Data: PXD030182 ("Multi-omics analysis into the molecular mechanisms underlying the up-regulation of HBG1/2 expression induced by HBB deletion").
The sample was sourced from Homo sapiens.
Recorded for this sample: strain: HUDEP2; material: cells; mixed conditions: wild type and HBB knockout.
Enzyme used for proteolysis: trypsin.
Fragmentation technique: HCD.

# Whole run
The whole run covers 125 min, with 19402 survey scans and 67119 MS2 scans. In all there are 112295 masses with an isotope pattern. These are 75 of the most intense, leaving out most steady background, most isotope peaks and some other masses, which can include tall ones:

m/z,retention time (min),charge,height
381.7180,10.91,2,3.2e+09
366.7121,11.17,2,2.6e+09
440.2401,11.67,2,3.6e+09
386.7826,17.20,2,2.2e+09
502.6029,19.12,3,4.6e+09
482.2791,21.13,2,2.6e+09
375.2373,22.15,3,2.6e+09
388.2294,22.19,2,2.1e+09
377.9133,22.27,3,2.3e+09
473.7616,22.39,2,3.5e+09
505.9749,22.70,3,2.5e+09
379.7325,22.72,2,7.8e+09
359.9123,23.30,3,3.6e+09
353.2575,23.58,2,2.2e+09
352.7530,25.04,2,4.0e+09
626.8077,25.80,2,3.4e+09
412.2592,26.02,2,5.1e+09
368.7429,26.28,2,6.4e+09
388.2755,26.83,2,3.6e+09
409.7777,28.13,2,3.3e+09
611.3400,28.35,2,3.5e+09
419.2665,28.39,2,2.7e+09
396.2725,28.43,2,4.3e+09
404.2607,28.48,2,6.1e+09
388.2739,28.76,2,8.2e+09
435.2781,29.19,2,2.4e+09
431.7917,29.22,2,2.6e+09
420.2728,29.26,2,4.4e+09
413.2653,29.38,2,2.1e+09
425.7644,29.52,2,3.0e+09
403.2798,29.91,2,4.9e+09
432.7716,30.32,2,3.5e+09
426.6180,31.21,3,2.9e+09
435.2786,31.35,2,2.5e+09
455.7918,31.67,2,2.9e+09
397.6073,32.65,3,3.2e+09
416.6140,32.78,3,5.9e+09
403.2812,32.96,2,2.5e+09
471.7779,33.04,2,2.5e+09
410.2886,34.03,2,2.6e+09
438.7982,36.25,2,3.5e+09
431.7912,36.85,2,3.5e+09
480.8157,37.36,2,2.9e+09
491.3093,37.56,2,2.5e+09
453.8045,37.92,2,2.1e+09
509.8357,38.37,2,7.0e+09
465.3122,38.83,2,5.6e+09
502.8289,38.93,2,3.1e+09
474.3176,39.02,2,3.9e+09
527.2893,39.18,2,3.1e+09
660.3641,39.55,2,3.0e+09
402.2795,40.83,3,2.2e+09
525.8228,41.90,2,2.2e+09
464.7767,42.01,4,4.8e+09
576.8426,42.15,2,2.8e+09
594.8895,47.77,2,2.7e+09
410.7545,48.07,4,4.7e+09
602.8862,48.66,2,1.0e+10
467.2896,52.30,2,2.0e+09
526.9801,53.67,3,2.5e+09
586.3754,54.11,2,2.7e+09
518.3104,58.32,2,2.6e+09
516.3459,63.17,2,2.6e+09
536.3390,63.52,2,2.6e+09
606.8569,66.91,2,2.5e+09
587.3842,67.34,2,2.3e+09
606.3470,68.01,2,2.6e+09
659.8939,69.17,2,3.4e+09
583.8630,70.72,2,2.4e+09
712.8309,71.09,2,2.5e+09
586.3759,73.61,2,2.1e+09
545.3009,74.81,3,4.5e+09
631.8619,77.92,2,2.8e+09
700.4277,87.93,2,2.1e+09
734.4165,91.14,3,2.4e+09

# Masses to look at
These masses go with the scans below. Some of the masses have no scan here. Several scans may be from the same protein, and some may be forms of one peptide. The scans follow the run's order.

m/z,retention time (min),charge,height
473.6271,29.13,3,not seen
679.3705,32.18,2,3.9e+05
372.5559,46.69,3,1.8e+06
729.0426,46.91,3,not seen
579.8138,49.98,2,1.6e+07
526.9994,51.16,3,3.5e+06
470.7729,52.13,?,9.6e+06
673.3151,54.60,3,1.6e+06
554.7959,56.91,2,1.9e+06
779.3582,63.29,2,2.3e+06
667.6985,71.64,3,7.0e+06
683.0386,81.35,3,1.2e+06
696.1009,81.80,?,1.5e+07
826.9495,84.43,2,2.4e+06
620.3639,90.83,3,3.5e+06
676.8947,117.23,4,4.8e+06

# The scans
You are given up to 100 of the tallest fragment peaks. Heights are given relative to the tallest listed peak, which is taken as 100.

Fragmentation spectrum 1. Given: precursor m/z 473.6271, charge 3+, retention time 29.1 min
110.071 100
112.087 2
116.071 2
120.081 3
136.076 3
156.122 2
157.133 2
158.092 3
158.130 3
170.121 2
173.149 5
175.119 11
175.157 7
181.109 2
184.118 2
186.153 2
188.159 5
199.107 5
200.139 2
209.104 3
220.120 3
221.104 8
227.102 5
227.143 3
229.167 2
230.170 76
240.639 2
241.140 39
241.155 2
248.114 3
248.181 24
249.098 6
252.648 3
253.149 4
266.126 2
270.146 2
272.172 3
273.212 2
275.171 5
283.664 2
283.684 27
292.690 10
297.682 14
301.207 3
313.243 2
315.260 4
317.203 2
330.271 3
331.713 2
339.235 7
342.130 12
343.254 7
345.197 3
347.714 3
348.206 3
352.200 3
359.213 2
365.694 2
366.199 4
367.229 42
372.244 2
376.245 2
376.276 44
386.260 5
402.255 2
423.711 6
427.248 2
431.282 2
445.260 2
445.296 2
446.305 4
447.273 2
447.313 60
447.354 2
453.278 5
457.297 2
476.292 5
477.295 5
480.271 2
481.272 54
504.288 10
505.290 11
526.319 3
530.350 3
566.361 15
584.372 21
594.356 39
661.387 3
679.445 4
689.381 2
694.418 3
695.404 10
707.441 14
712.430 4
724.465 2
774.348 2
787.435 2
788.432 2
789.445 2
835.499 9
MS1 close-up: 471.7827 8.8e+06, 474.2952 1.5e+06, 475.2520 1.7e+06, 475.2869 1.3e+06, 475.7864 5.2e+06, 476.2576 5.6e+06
Peptide: (tmt)-HNLIQHAK(tmt) 0.99
Peaks accounted for: {"y1 +K(tmt)": 376.276, "y2 +A": 447.313, "y3 +H": 584.372, "y3(2+)": 292.690, "y4 +Q": 712.430, "b1 +(tmt)-H": 367.229, "b1(2+)": 184.118, "b2 +N": 481.272, "b2(2+)": 241.140, "b3 +L": 594.356, "b3(2+)": 297.682, "b4 +I": 707.441, "b5 +Q": 835.499, "y4-H2O": 694.418, "y4-NH3": 695.404, "y4-NH3(2+)": 348.206, "a1": 339.235, "a2": 453.278, "a3": 566.361, "a4": 679.445, "int. HA-CO": 181.109, "int. HA": 209.104, "int. QH": 266.126, "imm. H": 110.071, "intact tag": 230.170}

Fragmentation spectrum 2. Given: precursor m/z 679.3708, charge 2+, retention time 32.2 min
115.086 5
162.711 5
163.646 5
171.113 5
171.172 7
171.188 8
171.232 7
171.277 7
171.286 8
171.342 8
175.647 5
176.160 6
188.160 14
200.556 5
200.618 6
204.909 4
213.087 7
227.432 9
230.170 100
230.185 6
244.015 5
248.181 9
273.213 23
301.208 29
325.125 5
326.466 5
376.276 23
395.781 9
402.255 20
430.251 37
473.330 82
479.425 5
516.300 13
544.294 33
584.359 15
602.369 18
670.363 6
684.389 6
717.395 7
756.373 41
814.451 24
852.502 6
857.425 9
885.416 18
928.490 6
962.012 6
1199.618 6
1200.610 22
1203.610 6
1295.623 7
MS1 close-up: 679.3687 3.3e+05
Peptide: (tmt)-AENPDEPK(tmt) 0.99
Peaks accounted for: {"y1 +K(tmt)": 376.276, "y2 +P": 473.330, "y3 +E": 602.369, "y4 +D": 717.395, "y5 +P": 814.451, "y6 +N": 928.490, "b1 +(tmt)-A": 301.208, "b2 +E": 430.251, "b3 +N": 544.294, "b5 +PD": 756.373, "b6 +E": 885.416, "y3-H2O": 584.359, "a1": 273.213, "a2": 402.255, "a3": 516.300, "a6": 857.425, "parent-H2O(2+)": 670.363, "int. PD": 213.087, "intact tag": 230.170}

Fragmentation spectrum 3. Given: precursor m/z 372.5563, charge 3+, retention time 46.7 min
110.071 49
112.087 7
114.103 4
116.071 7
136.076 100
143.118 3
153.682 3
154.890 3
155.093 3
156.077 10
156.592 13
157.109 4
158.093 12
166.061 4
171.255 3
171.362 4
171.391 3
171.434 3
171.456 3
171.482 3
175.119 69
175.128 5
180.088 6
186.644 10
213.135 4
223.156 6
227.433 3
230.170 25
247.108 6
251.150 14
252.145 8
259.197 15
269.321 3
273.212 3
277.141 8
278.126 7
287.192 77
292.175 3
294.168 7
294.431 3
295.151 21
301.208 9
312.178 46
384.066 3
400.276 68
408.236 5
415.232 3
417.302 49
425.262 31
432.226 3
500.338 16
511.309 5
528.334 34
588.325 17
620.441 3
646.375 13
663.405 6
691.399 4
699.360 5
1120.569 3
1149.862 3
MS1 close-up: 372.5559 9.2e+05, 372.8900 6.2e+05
Peptide: (tmt)-GLQYLHR 0.99
Peaks accounted for: {"y1 +R": 175.119, "y2 +H": 312.178, "y2(2+)": 156.592, "y3 +L": 425.262, "y3(2+)": 213.135, "y4 +Y": 588.325, "b1 +(tmt)-G": 287.192, "b2 +L": 400.276, "b3 +Q": 528.334, "b4 +Y": 691.399, "y1-H2O": 157.109, "y1-NH3": 158.093, "y2-H2O": 294.168, "y2-NH3": 295.151, "y3-NH3": 408.236, "y5-NH3": 699.360, "b3-NH3": 511.309, "a1": 259.197, "a3": 500.338, "a4": 663.405, "int. LH-CO": 223.156, "int. LH": 251.150, "imm. H": 110.071, "imm. R-NH3": 112.087, "imm. Y": 136.076, "intact tag": 230.170}

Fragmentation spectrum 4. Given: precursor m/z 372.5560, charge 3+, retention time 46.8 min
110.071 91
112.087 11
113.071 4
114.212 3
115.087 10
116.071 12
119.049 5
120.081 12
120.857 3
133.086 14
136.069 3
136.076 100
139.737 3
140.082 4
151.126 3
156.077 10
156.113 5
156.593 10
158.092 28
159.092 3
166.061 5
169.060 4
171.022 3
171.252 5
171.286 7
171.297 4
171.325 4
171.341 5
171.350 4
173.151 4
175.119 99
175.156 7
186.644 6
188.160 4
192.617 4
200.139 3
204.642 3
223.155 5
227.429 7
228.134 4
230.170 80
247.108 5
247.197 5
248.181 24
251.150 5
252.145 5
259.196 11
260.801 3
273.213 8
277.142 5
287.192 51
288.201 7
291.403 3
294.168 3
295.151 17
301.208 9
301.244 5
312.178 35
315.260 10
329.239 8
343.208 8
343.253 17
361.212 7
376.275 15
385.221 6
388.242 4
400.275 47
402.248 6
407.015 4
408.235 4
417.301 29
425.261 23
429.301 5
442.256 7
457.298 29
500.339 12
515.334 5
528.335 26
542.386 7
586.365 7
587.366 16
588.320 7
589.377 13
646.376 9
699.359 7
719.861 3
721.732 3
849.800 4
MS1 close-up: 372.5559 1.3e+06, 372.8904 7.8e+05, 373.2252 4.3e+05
Same precursor as scan 3 and at about the same time. Shared peaks include that scan's b1, b2, b3, y1, y2, y2(2+), y3 and y4.
Peptide: (tmt)-GLQYLHR 0.95
Peaks accounted for: {"y1 +R": 175.119, "y2 +H": 312.178, "y2(2+)": 156.593, "y3 +L": 425.261, "y4 +Y": 588.320, "b1 +(tmt)-G": 287.192, "b2 +L": 400.275, "b3 +Q": 528.335, "y1-NH3": 158.092, "y2-H2O": 294.168, "y2-NH3": 295.151, "y3-NH3": 408.235, "y5-NH3": 699.359, "a1": 259.196, "a3": 500.339, "int. LH-CO": 223.155, "int. LH": 251.150, "imm. H": 110.071, "imm. R-NH3": 112.087, "imm. Y": 136.076, "intact tag": 230.170}

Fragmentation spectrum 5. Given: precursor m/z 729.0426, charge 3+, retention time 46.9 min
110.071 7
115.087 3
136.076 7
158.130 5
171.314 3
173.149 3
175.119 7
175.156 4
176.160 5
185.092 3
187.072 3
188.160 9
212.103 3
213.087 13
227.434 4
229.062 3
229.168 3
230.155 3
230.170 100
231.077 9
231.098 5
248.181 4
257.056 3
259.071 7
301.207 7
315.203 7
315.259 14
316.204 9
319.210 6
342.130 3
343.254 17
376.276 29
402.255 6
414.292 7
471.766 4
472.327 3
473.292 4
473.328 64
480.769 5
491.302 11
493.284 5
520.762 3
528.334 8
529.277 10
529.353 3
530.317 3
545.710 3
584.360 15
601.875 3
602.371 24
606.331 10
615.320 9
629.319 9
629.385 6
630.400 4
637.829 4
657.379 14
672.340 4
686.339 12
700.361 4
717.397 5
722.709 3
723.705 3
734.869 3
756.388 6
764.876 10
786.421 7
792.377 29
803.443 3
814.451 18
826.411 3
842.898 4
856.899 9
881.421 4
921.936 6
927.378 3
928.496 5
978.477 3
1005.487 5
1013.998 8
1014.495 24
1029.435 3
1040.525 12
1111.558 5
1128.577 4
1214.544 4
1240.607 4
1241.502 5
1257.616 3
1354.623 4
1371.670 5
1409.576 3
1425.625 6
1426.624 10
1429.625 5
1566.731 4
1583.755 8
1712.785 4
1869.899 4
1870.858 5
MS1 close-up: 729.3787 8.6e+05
Against scan 2, this peptide measures about 827.38 Da heavier. Recurring here: that scan's y1, y2, y3, y4, y5 and y6. Shifted by that mass: that scan's b1 to 1128.577 (b8 here), b2 to 1257.616 (b9 here), b3 to 1371.670 (b10 here), b5 to 1583.755 (b12 here), b6 to 1712.785 (b13 here).
Peptide: (tmt)-LANEERDAENPDEPK(tmt) 0.99
Peaks accounted for: {"y1 +K(tmt)": 376.276, "y2 +P": 473.328, "y3 +E": 602.371, "y4 +D": 717.397, "y5 +P": 814.451, "y6 +N": 928.496, "y10(2+)": 700.361, "y11(2+) +E": 764.876, "y14(2+) +ANE": 921.936, "b1 +(tmt)-L": 343.254, "b2 +A": 414.292, "b3 +N": 528.334, "b4 +E": 657.379, "b5 +E": 786.421, "b6(2+) +R": 471.766, "b7(2+) +D": 529.277, "b8 +A": 1128.577, "b9 +E": 1257.616, "b9(2+)": 629.319, "b10 +N": 1371.670, "b10(2+)": 686.339, "b11(2+) +P": 734.869, "b12 +D": 1583.755, "b12(2+)": 792.377, "b13 +E": 1712.785, "b13(2+)": 856.899, "y3-H2O": 584.360, "b7-NH3": 1040.525, "b7-NH3(2+)": 520.762, "b8-NH3": 1111.558, "b9-NH3": 1240.607, "b12-NH3": 1566.731, "a1": 315.259, "a4": 629.385, "int. PD-CO": 185.092, "int. DA": 187.072, "int. NP": 212.103, "int. PD": 213.087, "int. PDE": 342.130, "intact tag": 230.170}

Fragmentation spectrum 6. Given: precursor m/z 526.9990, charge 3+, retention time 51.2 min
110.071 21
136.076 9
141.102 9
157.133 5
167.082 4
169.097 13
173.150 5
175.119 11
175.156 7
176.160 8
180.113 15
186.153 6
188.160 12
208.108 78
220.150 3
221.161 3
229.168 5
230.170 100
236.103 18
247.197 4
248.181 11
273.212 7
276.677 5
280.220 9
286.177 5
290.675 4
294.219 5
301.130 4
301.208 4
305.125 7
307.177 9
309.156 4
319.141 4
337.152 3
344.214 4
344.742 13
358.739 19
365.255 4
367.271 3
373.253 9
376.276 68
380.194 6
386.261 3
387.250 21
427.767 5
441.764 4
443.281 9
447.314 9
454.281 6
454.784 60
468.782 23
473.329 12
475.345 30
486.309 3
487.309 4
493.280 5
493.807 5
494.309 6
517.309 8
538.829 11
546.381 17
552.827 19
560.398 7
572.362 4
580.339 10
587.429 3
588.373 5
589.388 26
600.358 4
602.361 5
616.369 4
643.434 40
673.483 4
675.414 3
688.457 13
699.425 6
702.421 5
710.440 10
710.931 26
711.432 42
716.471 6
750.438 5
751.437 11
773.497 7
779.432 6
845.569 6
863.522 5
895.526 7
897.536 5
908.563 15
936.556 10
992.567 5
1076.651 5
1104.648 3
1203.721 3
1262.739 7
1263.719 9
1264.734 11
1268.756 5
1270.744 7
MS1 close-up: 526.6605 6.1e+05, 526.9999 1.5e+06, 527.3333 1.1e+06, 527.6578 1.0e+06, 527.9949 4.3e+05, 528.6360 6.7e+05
Peptide: (tmt)-K(tmt)EGYPAVK(tmt) 0.99
Peaks accounted for: {"y1 +K(tmt)": 376.276, "y2 +V": 475.345, "y3 +A": 546.381, "y4 +P": 643.434, "y6 +GY": 863.522, "y7 +E": 992.567, "b1 +(tmt)-K(tmt)": 587.429, "b1(2+)": 294.219, "b2 +E": 716.471, "b2(2+)": 358.739, "b3 +G": 773.497, "b3(2+)": 387.250, "b4 +Y": 936.556, "b4(2+)": 468.782, "b5(2+) +P": 517.309, "b6 +A": 1104.648, "b6(2+)": 552.827, "b7 +V": 1203.721, "b7(2+)": 602.361, "a4": 908.563, "a6": 1076.651, "imm. Y": 136.076, "intact tag": 230.170}

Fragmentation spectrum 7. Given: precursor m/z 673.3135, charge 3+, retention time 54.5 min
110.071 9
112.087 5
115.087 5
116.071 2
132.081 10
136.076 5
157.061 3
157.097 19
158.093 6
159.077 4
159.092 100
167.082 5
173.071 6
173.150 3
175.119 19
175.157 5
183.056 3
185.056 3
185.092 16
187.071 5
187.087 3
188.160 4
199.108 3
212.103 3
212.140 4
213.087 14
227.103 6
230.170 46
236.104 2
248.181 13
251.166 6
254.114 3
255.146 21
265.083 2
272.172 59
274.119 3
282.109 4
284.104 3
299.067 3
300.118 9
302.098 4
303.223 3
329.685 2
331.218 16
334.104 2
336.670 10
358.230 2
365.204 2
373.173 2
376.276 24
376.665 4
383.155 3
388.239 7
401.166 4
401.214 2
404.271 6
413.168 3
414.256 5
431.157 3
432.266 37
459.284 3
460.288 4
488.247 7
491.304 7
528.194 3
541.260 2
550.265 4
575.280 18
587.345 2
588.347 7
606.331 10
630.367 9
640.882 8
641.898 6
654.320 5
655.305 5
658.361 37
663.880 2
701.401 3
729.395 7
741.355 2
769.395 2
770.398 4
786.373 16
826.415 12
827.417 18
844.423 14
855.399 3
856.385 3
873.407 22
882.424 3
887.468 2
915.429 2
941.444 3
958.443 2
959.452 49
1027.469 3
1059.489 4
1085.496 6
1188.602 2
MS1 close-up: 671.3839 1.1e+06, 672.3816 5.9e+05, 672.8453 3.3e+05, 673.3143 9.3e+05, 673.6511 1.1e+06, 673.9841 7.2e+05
Peptide: (tmt)-TTPEADDWSNPSSEPR 0.99
Peaks accounted for: {"y1 +R": 175.119, "y2 +P": 272.172, "y3 +E": 401.214, "y4 +S": 488.247, "y5 +S": 575.280, "y6(2+) +P": 336.670, "y7 +N": 786.373, "y8 +S": 873.407, "y9 +W": 1059.489, "b1 +(tmt)-T": 331.218, "b2 +T": 432.266, "b4 +PE": 658.361, "b5 +A": 729.395, "b6 +D": 844.423, "b7 +D": 959.452, "y1-NH3": 158.093, "y2-NH3": 255.146, "y6-H2O": 654.320, "y6-NH3": 655.305, "y8-H2O": 855.399, "y8-NH3": 856.385, "b2-H2O": 414.256, "b6-H2O": 826.415, "b7-H2O": 941.444, "a1": 303.223, "a2": 404.271, "a4": 630.367, "a5": 701.401, "int. PS-CO": 157.097, "int. AD-CO": 159.077, "int. PS-H2O": 167.082, "int. PS": 185.092, "int. AD": 187.071, "int. TP": 199.108, "int. NP": 212.103, "int. PE": 227.103, "int. WS": 274.119, "int. ADD": 302.098, "int. PSSE": 401.166, "int. PEAD": 413.168, "int. PEADD": 528.194, "imm. R-NH3": 112.087, "imm. W": 159.092, "intact tag": 230.170}

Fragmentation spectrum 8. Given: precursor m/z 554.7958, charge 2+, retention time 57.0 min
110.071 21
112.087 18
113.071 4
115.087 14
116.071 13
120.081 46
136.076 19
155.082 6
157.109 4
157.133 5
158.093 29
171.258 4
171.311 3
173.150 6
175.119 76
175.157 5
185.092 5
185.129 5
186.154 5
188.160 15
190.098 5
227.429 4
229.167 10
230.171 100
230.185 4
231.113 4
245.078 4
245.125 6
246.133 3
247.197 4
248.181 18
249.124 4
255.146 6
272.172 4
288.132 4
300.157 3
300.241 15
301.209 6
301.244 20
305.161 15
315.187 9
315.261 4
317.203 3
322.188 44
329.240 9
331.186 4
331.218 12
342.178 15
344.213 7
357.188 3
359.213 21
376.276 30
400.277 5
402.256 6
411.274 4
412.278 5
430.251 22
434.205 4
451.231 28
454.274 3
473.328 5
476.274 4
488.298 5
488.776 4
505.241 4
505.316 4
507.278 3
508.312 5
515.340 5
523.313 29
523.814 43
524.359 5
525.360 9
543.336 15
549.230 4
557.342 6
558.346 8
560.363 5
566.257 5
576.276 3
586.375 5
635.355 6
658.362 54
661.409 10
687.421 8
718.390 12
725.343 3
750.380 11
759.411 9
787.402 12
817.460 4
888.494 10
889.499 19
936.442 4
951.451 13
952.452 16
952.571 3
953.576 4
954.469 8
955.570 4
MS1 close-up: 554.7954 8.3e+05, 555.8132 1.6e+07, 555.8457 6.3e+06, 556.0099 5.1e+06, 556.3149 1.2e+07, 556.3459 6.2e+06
Peptide: (tmt)-EAIDEFR 0.99
Peaks accounted for: {"y1 +R": 175.119, "y2 +F": 322.188, "y3 +E": 451.231, "y4 +D": 566.257, "y6 +AI": 750.380, "b1 +(tmt)-E": 359.213, "b2 +A": 430.251, "b3 +I": 543.336, "b4 +D": 658.362, "b5 +E": 787.402, "y1-H2O": 157.109, "y1-NH3": 158.093, "y2-NH3": 305.161, "y3-NH3": 434.205, "y4-NH3": 549.230, "a1": 331.218, "a2": 402.256, "a3": 515.340, "a5": 759.411, "int. AID": 300.157, "imm. R-NH3": 112.087, "imm. F": 120.081, "intact tag": 230.171}

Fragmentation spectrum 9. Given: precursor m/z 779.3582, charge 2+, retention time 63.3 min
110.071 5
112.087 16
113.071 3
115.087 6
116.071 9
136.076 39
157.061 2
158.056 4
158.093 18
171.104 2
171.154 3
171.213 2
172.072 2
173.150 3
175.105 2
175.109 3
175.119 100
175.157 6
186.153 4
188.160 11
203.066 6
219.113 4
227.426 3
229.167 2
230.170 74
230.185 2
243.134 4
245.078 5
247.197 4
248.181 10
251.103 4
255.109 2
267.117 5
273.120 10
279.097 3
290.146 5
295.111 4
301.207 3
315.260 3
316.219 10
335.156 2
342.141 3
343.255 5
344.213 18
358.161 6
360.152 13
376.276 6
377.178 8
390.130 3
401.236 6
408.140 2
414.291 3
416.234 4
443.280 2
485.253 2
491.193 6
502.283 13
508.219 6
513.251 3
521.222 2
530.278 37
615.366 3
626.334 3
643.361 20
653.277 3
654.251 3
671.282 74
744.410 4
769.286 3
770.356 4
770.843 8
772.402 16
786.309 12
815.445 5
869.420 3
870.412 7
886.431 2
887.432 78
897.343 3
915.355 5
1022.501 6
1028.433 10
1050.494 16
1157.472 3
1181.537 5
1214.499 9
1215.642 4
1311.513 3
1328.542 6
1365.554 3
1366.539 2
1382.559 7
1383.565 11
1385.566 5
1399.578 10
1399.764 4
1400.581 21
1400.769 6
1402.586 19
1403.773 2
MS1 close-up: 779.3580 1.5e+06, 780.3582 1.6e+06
Peptide: (tmt)-NGELEDYMSDR 0.99
Peaks accounted for: {"y1 +R": 175.119, "y2 +D": 290.146, "y3 +S": 377.178, "y4 +M": 508.219, "y5 +Y": 671.282, "y6 +D": 786.309, "y7 +E": 915.355, "y8 +L": 1028.433, "y9 +E": 1157.472, "y10 +G": 1214.499, "b1 +(tmt)-N": 344.213, "b2 +G": 401.236, "b3 +E": 530.278, "b4 +L": 643.361, "b5 +E": 772.402, "b6 +D": 887.432, "b7 +Y": 1050.494, "b8 +M": 1181.537, "y1-NH3": 158.093, "y2-NH3": 273.120, "y3-NH3": 360.152, "y4-NH3": 491.193, "y5-H2O": 653.277, "y5-NH3": 654.251, "y6-NH3": 769.286, "y7-H2O": 897.343, "b3-NH3": 513.251, "b4-NH3": 626.334, "b6-H2O": 869.420, "b6-NH3": 870.412, "a1": 316.219, "a3": 502.283, "a4": 615.366, "a5": 744.410, "a7": 1022.501, "parent-H2O(2+)": 770.356, "parent-NH3(2+)": 770.843, "int. SD": 203.066, "int. EL": 243.134, "int. ED": 245.078, "int. DY-CO": 251.103, "int. YM-CO": 267.117, "int. DY": 279.097, "int. YM": 295.111, "int. LED": 358.161, "int. EDY-H2O": 390.130, "int. EDY": 408.140, "int. LEDY": 521.222, "imm. R-NH3": 112.087, "imm. Y": 136.076, "intact tag": 230.170}

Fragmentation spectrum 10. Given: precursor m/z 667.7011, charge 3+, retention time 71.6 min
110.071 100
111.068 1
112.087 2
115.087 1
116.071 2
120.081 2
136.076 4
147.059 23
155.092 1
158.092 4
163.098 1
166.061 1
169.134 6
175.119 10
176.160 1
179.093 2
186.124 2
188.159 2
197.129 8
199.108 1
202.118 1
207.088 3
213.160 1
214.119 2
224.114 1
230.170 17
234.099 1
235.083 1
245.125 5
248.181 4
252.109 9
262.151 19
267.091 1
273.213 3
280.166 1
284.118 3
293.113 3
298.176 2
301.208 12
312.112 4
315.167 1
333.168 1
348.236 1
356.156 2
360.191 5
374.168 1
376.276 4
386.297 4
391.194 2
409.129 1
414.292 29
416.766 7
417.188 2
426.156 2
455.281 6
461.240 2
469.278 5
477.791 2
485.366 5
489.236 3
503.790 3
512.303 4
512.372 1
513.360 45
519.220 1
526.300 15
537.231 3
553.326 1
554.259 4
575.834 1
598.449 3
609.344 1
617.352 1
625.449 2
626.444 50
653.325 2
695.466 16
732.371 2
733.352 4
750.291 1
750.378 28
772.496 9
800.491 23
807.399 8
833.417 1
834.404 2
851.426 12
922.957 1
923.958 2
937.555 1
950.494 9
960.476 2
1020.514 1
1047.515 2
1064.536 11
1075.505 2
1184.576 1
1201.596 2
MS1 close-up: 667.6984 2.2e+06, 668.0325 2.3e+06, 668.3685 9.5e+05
Peptide: [+229.1629]-AIVLC[+71.0371]HNVTPVYESR 0.90
Peaks accounted for: {"y1 +R": 175.119, "y2 +S": 262.151, "y3 +E": 391.194, "y4 +Y": 554.259, "y5 +V": 653.325, "y6 +P": 750.378, "y7 +T": 851.426, "y8 +V": 950.494, "y9 +N": 1064.536, "y10 +H": 1201.596, "b1 +[+229.1629]-A": 301.208, "b2 +I": 414.292, "b3 +V": 513.360, "b4 +L": 626.444, "b5 +C[+71.0371]": 800.491, "b6 +H": 937.555, "b6(2+)": 469.278, "b7(2+) +N": 526.300, "b8(2+) +V": 575.834, "y1-NH3": 158.092, "y2-NH3": 245.125, "y3-NH3": 374.168, "y4-NH3": 537.231, "y6-H2O": 732.371, "y6-NH3": 733.352, "y7-H2O": 833.417, "y7-NH3": 834.404, "y9-NH3": 1047.515, "y10-NH3": 1184.576, "b9-H2O(2+)": 617.352, "a1": 273.213, "a2": 386.297, "a3": 485.366, "a4": 598.449, "a5": 772.496, "int. PV-CO": 169.134, "int. NV-CO": 186.124, "int. PV": 197.129, "int. TP": 199.108, "int. IV": 213.160, "int. NV": 214.119, "int. HN-CO": 224.114, "int. HN": 252.109, "int. VTP-H2O": 280.166, "int. C[+71.0371]H-CO": 284.118, "int. YE": 293.113, "int. VTP": 298.176, "int. C[+71.0371]H": 312.112, "int. NVT": 315.167, "int. PVY": 360.191, "int. C[+71.0371]HN": 426.156, "int. TPVY": 461.240, "int. PVYE": 489.236, "imm. H": 110.071, "imm. R-NH3": 112.087, "imm. Y": 136.076, "intact tag": 230.170}

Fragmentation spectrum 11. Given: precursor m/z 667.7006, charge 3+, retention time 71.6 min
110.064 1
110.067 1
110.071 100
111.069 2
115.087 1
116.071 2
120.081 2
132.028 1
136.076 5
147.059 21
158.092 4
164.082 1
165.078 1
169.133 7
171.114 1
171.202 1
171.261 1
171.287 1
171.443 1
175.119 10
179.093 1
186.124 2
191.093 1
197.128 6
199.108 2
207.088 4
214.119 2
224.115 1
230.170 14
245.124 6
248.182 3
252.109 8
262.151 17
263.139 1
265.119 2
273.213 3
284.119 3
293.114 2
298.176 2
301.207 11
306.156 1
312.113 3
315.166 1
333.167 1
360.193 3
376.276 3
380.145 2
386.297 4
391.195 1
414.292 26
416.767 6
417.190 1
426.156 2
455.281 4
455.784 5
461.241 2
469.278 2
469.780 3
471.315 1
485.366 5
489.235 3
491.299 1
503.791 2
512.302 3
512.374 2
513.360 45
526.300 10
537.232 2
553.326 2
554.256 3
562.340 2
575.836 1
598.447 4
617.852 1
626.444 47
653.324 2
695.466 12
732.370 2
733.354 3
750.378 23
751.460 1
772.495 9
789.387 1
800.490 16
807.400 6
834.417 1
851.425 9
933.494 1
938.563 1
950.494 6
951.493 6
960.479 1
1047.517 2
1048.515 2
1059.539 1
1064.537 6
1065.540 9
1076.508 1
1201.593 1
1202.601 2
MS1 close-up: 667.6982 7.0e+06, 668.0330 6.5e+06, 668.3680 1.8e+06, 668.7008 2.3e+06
The same precursor as scan 10 and at about the same time. Shared peaks include scan 10's y3, y4, y5, y6, y7, y8, y9 and y10.
Peptide: [+229.1629]-AIVLC[+71.0371]HNVTPVYESR 0.90
Peaks accounted for: {"y1 +R": 175.119, "y2 +S": 262.151, "y3 +E": 391.195, "y4 +Y": 554.256, "y5 +V": 653.324, "y6 +P": 750.378, "y7 +T": 851.425, "y8 +V": 950.494, "y9 +N": 1064.537, "y10 +H": 1201.593, "b1 +[+229.1629]-A": 301.207, "b2 +I": 414.292, "b3 +V": 513.360, "b4 +L": 626.444, "b5 +C[+71.0371]": 800.490, "b6(2+) +H": 469.278, "b7(2+) +N": 526.300, "b8(2+) +V": 575.836, "y1-NH3": 158.092, "y2-NH3": 245.124, "y4-NH3": 537.232, "y6-H2O": 732.370, "y6-NH3": 733.354, "y9-NH3": 1047.517, "a1": 273.213, "a2": 386.297, "a3": 485.366, "a4": 598.447, "a5": 772.495, "int. PV-CO": 169.133, "int. TP-CO": 171.114, "int. NV-CO": 186.124, "int. PV": 197.128, "int. TP": 199.108, "int. NV": 214.119, "int. HN-CO": 224.115, "int. HN": 252.109, "int. VY": 263.139, "int. YE-CO": 265.119, "int. C[+71.0371]H-CO": 284.119, "int. YE": 293.114, "int. VTP": 298.176, "int. C[+71.0371]H": 312.113, "int. NVT": 315.166, "int. PVY": 360.193, "int. YES": 380.145, "int. C[+71.0371]HN": 426.156, "int. TPVY": 461.241, "int. PVYE": 489.235, "imm. H": 110.071, "imm. Y": 136.076, "intact tag": 230.170, "y8 isotope": 951.493, "y9-NH3 isotope": 1048.515, "y10 isotope": 1202.601}

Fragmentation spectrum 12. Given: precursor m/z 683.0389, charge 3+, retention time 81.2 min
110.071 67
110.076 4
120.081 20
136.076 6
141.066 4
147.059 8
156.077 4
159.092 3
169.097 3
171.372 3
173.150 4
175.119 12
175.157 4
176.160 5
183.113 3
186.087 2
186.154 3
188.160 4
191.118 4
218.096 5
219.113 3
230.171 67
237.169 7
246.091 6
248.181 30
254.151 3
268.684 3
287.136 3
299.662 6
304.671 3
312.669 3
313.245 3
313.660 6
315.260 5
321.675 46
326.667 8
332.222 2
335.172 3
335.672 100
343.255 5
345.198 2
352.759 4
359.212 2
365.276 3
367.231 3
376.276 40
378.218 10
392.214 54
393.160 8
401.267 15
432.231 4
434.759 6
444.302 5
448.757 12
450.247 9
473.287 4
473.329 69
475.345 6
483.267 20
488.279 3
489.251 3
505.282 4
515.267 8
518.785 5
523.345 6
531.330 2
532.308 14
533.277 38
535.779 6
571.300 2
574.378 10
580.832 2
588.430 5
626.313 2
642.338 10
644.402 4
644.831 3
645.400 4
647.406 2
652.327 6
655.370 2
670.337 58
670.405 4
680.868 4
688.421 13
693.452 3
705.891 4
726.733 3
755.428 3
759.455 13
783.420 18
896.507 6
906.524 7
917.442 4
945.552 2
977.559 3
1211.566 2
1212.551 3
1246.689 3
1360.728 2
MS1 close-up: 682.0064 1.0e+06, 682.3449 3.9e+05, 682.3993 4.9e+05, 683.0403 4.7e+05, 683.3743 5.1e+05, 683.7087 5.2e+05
Peptide: [+229.1629]-DSTHLIC[+71.0371]AFANTPK[+229.1629] 0.90
Peaks accounted for: {"y1 +K[+229.1629]": 376.276, "y2 +P": 473.329, "y2(2+)": 237.169, "y3 +T": 574.378, "y4 +N": 688.421, "y5 +A": 759.455, "y6 +F": 906.524, "y7 +A": 977.559, "b1 +[+229.1629]-D": 345.198, "b2 +S": 432.231, "b3 +T": 533.277, "b4 +H": 670.337, "b4(2+)": 335.672, "b5 +L": 783.420, "b5(2+)": 392.214, "b6 +I": 896.507, "b6(2+)": 448.757, "b7(2+) +C[+71.0371]": 535.779, "b8(2+) +A": 571.300, "b9(2+) +F": 644.831, "y4-H2O": 670.405, "y9-H2O": 1246.689, "b3-H2O": 515.267, "b4-H2O": 652.327, "b4-H2O(2+)": 326.667, "a3": 505.282, "a4": 642.338, "a5": 755.428, "int. AN": 186.087, "int. AF-CO": 191.118, "int. C[+71.0371]A-CO": 218.096, "int. AF": 219.113, "int. C[+71.0371]A": 246.091, "int. ANT": 287.136, "int. C[+71.0371]AF": 393.160, "imm. H": 110.071, "imm. F": 120.081, "intact tag": 230.171}

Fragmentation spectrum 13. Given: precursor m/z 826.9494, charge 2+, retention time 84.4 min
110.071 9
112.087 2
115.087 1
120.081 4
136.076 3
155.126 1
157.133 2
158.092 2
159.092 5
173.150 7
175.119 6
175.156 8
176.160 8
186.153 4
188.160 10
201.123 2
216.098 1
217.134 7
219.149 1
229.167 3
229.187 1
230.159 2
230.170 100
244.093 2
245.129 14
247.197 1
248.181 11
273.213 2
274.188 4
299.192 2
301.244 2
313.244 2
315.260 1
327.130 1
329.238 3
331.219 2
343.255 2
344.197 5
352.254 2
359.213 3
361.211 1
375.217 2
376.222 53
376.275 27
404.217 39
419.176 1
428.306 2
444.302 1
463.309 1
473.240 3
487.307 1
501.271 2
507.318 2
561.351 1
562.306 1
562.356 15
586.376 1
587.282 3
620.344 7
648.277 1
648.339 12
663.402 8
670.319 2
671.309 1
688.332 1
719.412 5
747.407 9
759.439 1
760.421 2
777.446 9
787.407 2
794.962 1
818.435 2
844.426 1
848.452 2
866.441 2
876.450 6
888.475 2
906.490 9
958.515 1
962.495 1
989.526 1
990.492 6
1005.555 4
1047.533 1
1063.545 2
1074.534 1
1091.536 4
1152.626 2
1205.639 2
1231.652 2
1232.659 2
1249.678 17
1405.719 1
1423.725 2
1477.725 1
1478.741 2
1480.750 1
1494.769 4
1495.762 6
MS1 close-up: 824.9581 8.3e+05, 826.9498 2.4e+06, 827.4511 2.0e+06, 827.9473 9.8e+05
Peptide: [+229.1629]-C[+71.0371]PFVENTWK[+229.1629] 0.90
Peaks accounted for: {"y1 +K[+229.1629]": 376.275, "y2 +W": 562.356, "y3 +T": 663.402, "y4 +N": 777.446, "y5 +E": 906.490, "y6 +V": 1005.555, "y7 +F": 1152.626, "y8 +P": 1249.678, "b1 +[+229.1629]-C[+71.0371]": 404.217, "b2 +P": 501.271, "b3 +F": 648.339, "b4 +V": 747.407, "b5 +E": 876.450, "b6 +N": 990.492, "b7 +T": 1091.536, "y4-H2O": 759.439, "y4-NH3": 760.421, "y5-H2O": 888.475, "y8-NH3": 1232.659, "a1": 376.222, "a3": 620.344, "a4": 719.412, "a5": 848.452, "a6": 962.495, "a7": 1063.545, "parent-NH3(2+)": 818.435, "int. NT": 216.098, "int. PF-CO": 217.134, "int. EN": 244.093, "int. PF": 245.129, "int. PFV": 344.197, "int. PFVE": 473.240, "int. PFVEN": 587.282, "int. PFVENT": 688.332, "imm. F": 120.081, "imm. W": 159.092, "intact tag": 230.170}

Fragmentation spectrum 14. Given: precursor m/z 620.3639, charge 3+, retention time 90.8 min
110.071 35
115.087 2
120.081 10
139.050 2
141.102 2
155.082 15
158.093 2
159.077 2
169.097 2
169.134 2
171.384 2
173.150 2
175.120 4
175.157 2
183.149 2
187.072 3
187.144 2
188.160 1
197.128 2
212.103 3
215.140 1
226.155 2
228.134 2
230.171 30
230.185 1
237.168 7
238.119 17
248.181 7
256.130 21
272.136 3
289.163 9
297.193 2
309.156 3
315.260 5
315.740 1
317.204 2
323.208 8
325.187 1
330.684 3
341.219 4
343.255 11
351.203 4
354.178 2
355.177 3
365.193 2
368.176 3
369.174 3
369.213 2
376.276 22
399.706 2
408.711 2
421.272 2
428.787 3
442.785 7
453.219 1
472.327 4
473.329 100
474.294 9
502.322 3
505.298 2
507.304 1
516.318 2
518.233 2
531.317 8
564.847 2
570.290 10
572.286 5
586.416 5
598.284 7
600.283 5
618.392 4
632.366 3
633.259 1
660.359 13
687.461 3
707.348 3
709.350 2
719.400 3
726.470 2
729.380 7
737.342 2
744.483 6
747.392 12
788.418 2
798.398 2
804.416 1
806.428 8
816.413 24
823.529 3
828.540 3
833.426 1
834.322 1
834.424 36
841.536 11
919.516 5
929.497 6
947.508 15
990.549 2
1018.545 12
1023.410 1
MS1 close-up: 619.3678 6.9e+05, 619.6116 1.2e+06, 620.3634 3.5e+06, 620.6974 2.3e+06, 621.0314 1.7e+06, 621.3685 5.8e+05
Peptide: (tmt)-IMGESSLAPGTLPK(tmt) 0.99
Peaks accounted for: {"y1 +K(tmt)": 376.276, "y2 +P": 473.329, "y2(2+)": 237.168, "y3 +L": 586.416, "y4 +T": 687.461, "y5 +G": 744.483, "y6 +P": 841.536, "y6(2+)": 421.272, "b1 +(tmt)-I": 343.255, "b2 +M": 474.294, "b3 +G": 531.317, "b4 +E": 660.359, "b5 +S": 747.392, "b6 +S": 834.424, "b7 +L": 947.508, "b8 +A": 1018.545, "y5-H2O": 726.470, "y6-H2O": 823.529, "b5-H2O": 729.380, "b6-H2O": 816.413, "b7-H2O": 929.497, "a1": 315.260, "a4": 632.366, "a5": 719.400, "a6": 806.428, "a7": 919.516, "a8": 990.549, "int. AP-CO": 141.102, "int. PG": 155.082, "int. GT": 159.077, "int. AP": 169.097, "int. GE": 187.072, "int. TL-CO": 187.144, "int. TL-H2O": 197.128, "int. TL": 215.140, "int. PGT-H2O": 238.119, "int. PGT": 256.130, "int. SLAP": 369.213, "intact tag": 230.171}

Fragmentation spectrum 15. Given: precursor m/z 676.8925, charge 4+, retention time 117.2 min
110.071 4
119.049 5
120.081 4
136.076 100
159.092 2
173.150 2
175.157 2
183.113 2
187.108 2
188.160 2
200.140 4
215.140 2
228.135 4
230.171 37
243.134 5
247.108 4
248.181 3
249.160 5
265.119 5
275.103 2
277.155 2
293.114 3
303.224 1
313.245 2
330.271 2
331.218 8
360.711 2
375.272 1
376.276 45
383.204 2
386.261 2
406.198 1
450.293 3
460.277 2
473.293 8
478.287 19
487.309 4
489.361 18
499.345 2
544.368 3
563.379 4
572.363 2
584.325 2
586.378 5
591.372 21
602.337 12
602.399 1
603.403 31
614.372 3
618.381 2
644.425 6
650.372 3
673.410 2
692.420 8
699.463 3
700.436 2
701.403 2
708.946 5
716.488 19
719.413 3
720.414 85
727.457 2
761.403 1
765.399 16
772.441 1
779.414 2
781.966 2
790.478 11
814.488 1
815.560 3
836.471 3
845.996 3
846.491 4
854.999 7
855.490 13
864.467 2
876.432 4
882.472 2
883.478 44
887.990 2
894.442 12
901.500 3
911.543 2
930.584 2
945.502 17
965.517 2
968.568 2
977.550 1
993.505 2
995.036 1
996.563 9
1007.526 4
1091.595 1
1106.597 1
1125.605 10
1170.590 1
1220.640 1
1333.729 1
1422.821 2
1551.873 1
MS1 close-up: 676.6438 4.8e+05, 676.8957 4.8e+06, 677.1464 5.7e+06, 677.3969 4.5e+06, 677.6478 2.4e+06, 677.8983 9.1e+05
Peptide: (tmt)-TFLEYLEYEK(tmt)DVLNIK(tmt) 0.99
Peaks accounted for: {"y1 +K(tmt)": 376.276, "y2 +I": 489.361, "y3 +N": 603.403, "y4 +L": 716.488, "y5 +V": 815.560, "y6 +D": 930.584, "y7(2+) +K(tmt)": 644.425, "y8(2+) +E": 708.946, "y9(2+) +Y": 790.478, "y10(2+) +E": 854.999, "y11(2+) +L": 911.543, "b1 +(tmt)-T": 331.218, "b2 +F": 478.287, "b3 +L": 591.372, "b4 +E": 720.414, "b5 +Y": 883.478, "b6 +L": 996.563, "b7 +E": 1125.605, "b10(2+) +YEK(tmt)": 887.990, "b11(2+) +D": 945.502, "b12(2+) +V": 995.036, "y3-NH3": 586.378, "y4-NH3": 699.463, "y8-NH3(2+)": 700.436, "y9-NH3(2+)": 781.966, "y10-H2O(2+)": 845.996, "y10-NH3(2+)": 846.491, "b2-H2O": 460.277, "a1": 303.224, "a2": 450.293, "a3": 563.379, "a4": 692.420, "a6": 968.568, "int. LN-CO": 200.140, "int. LE-CO": 215.140, "int. LN": 228.135, "int. LE": 243.134, "int. YL-CO": 249.160, "int. EY-CO": 265.119, "int. EY-H2O": 275.103, "int. YL": 277.155, "int. EY": 293.114, "int. LEY": 406.198, "int. K(tmt)D": 473.293, "int. EK(tmt)": 487.309, "int. K(tmt)DV": 572.363, "int. EK(tmt)D-H2O": 584.325, "int. EK(tmt)D": 602.337, "int. YEK(tmt)": 650.372, "int. EK(tmt)DV": 701.403, "int. YEK(tmt)D": 765.399, "int. EYEK(tmt)": 779.414, "imm. F": 120.081, "imm. Y": 136.076, "intact tag": 230.171}

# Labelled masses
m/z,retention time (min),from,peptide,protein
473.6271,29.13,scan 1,(tmt)-HNLIQHAK(tmt),C3orf38
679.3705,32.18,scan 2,(tmt)-AENPDEPK(tmt),RAB3GAP2
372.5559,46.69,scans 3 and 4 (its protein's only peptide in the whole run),(tmt)-GLQYLHR,CDK10 (rests on one peptide)
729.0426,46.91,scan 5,(tmt)-LANEERDAENPDEPK(tmt),RAB3GAP2
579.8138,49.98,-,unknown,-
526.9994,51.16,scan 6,(tmt)-K(tmt)EGYPAVK(tmt),PDK3
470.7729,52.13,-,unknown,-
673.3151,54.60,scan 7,(tmt)-TTPEADDWSNPSSEPR,PDK3
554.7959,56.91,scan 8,(tmt)-EAIDEFR,ATP9B
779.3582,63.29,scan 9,(tmt)-NGELEDYMSDR,XRCC1
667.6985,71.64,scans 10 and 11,[+229.1629]-AIVLC[+71.0371]HNVTPVYESR,ATP9B
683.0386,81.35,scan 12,[+229.1629]-DSTHLIC[+71.0371]AFANTPK[+229.1629],XRCC1
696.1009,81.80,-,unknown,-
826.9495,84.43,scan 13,[+229.1629]-C[+71.0371]PFVENTWK[+229.1629],C3orf38
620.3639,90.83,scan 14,(tmt)-IMGESSLAPGTLPK(tmt),C3orf38
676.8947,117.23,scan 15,(tmt)-TFLEYLEYEK(tmt)DVLNIK(tmt),RAB3GAP2

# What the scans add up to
- Scans 1, 13 and 14: 3 peptides of Uncharacterized protein C3orf38 (C3orf38, Q5JPI3). These scans cover residues 89-96, 259-267 and 275-288 of its 329 residues.
- Scans 2, 5 and 15: 3 peptides of Rab3 GTPase-activating protein non-catalytic subunit (RAB3GAP2, Q9H2M9). These scans cover residues 712-727 and 958-972 of its 1393 residues.
- Scans 6 and 7: 2 peptides of [Pyruvate dehydrogenase (acetyl-transferring)] kinase isozyme 3, mitochondrial (PDK3, Q15120). These scans cover residues 264-271 and 382-397 of its 406 residues.
- Scans 8, 10 and 11: 2 peptides of Probable phospholipid-transporting ATPase IIB (ATP9B, O43861). These scans cover residues 197-203 and 547-561 of its 1147 residues.
- Scans 9 and 12: 2 peptides of DNA repair protein XRCC1 (XRCC1, P18887). These scans cover residues 356-369 and 570-580 of its 633 residues.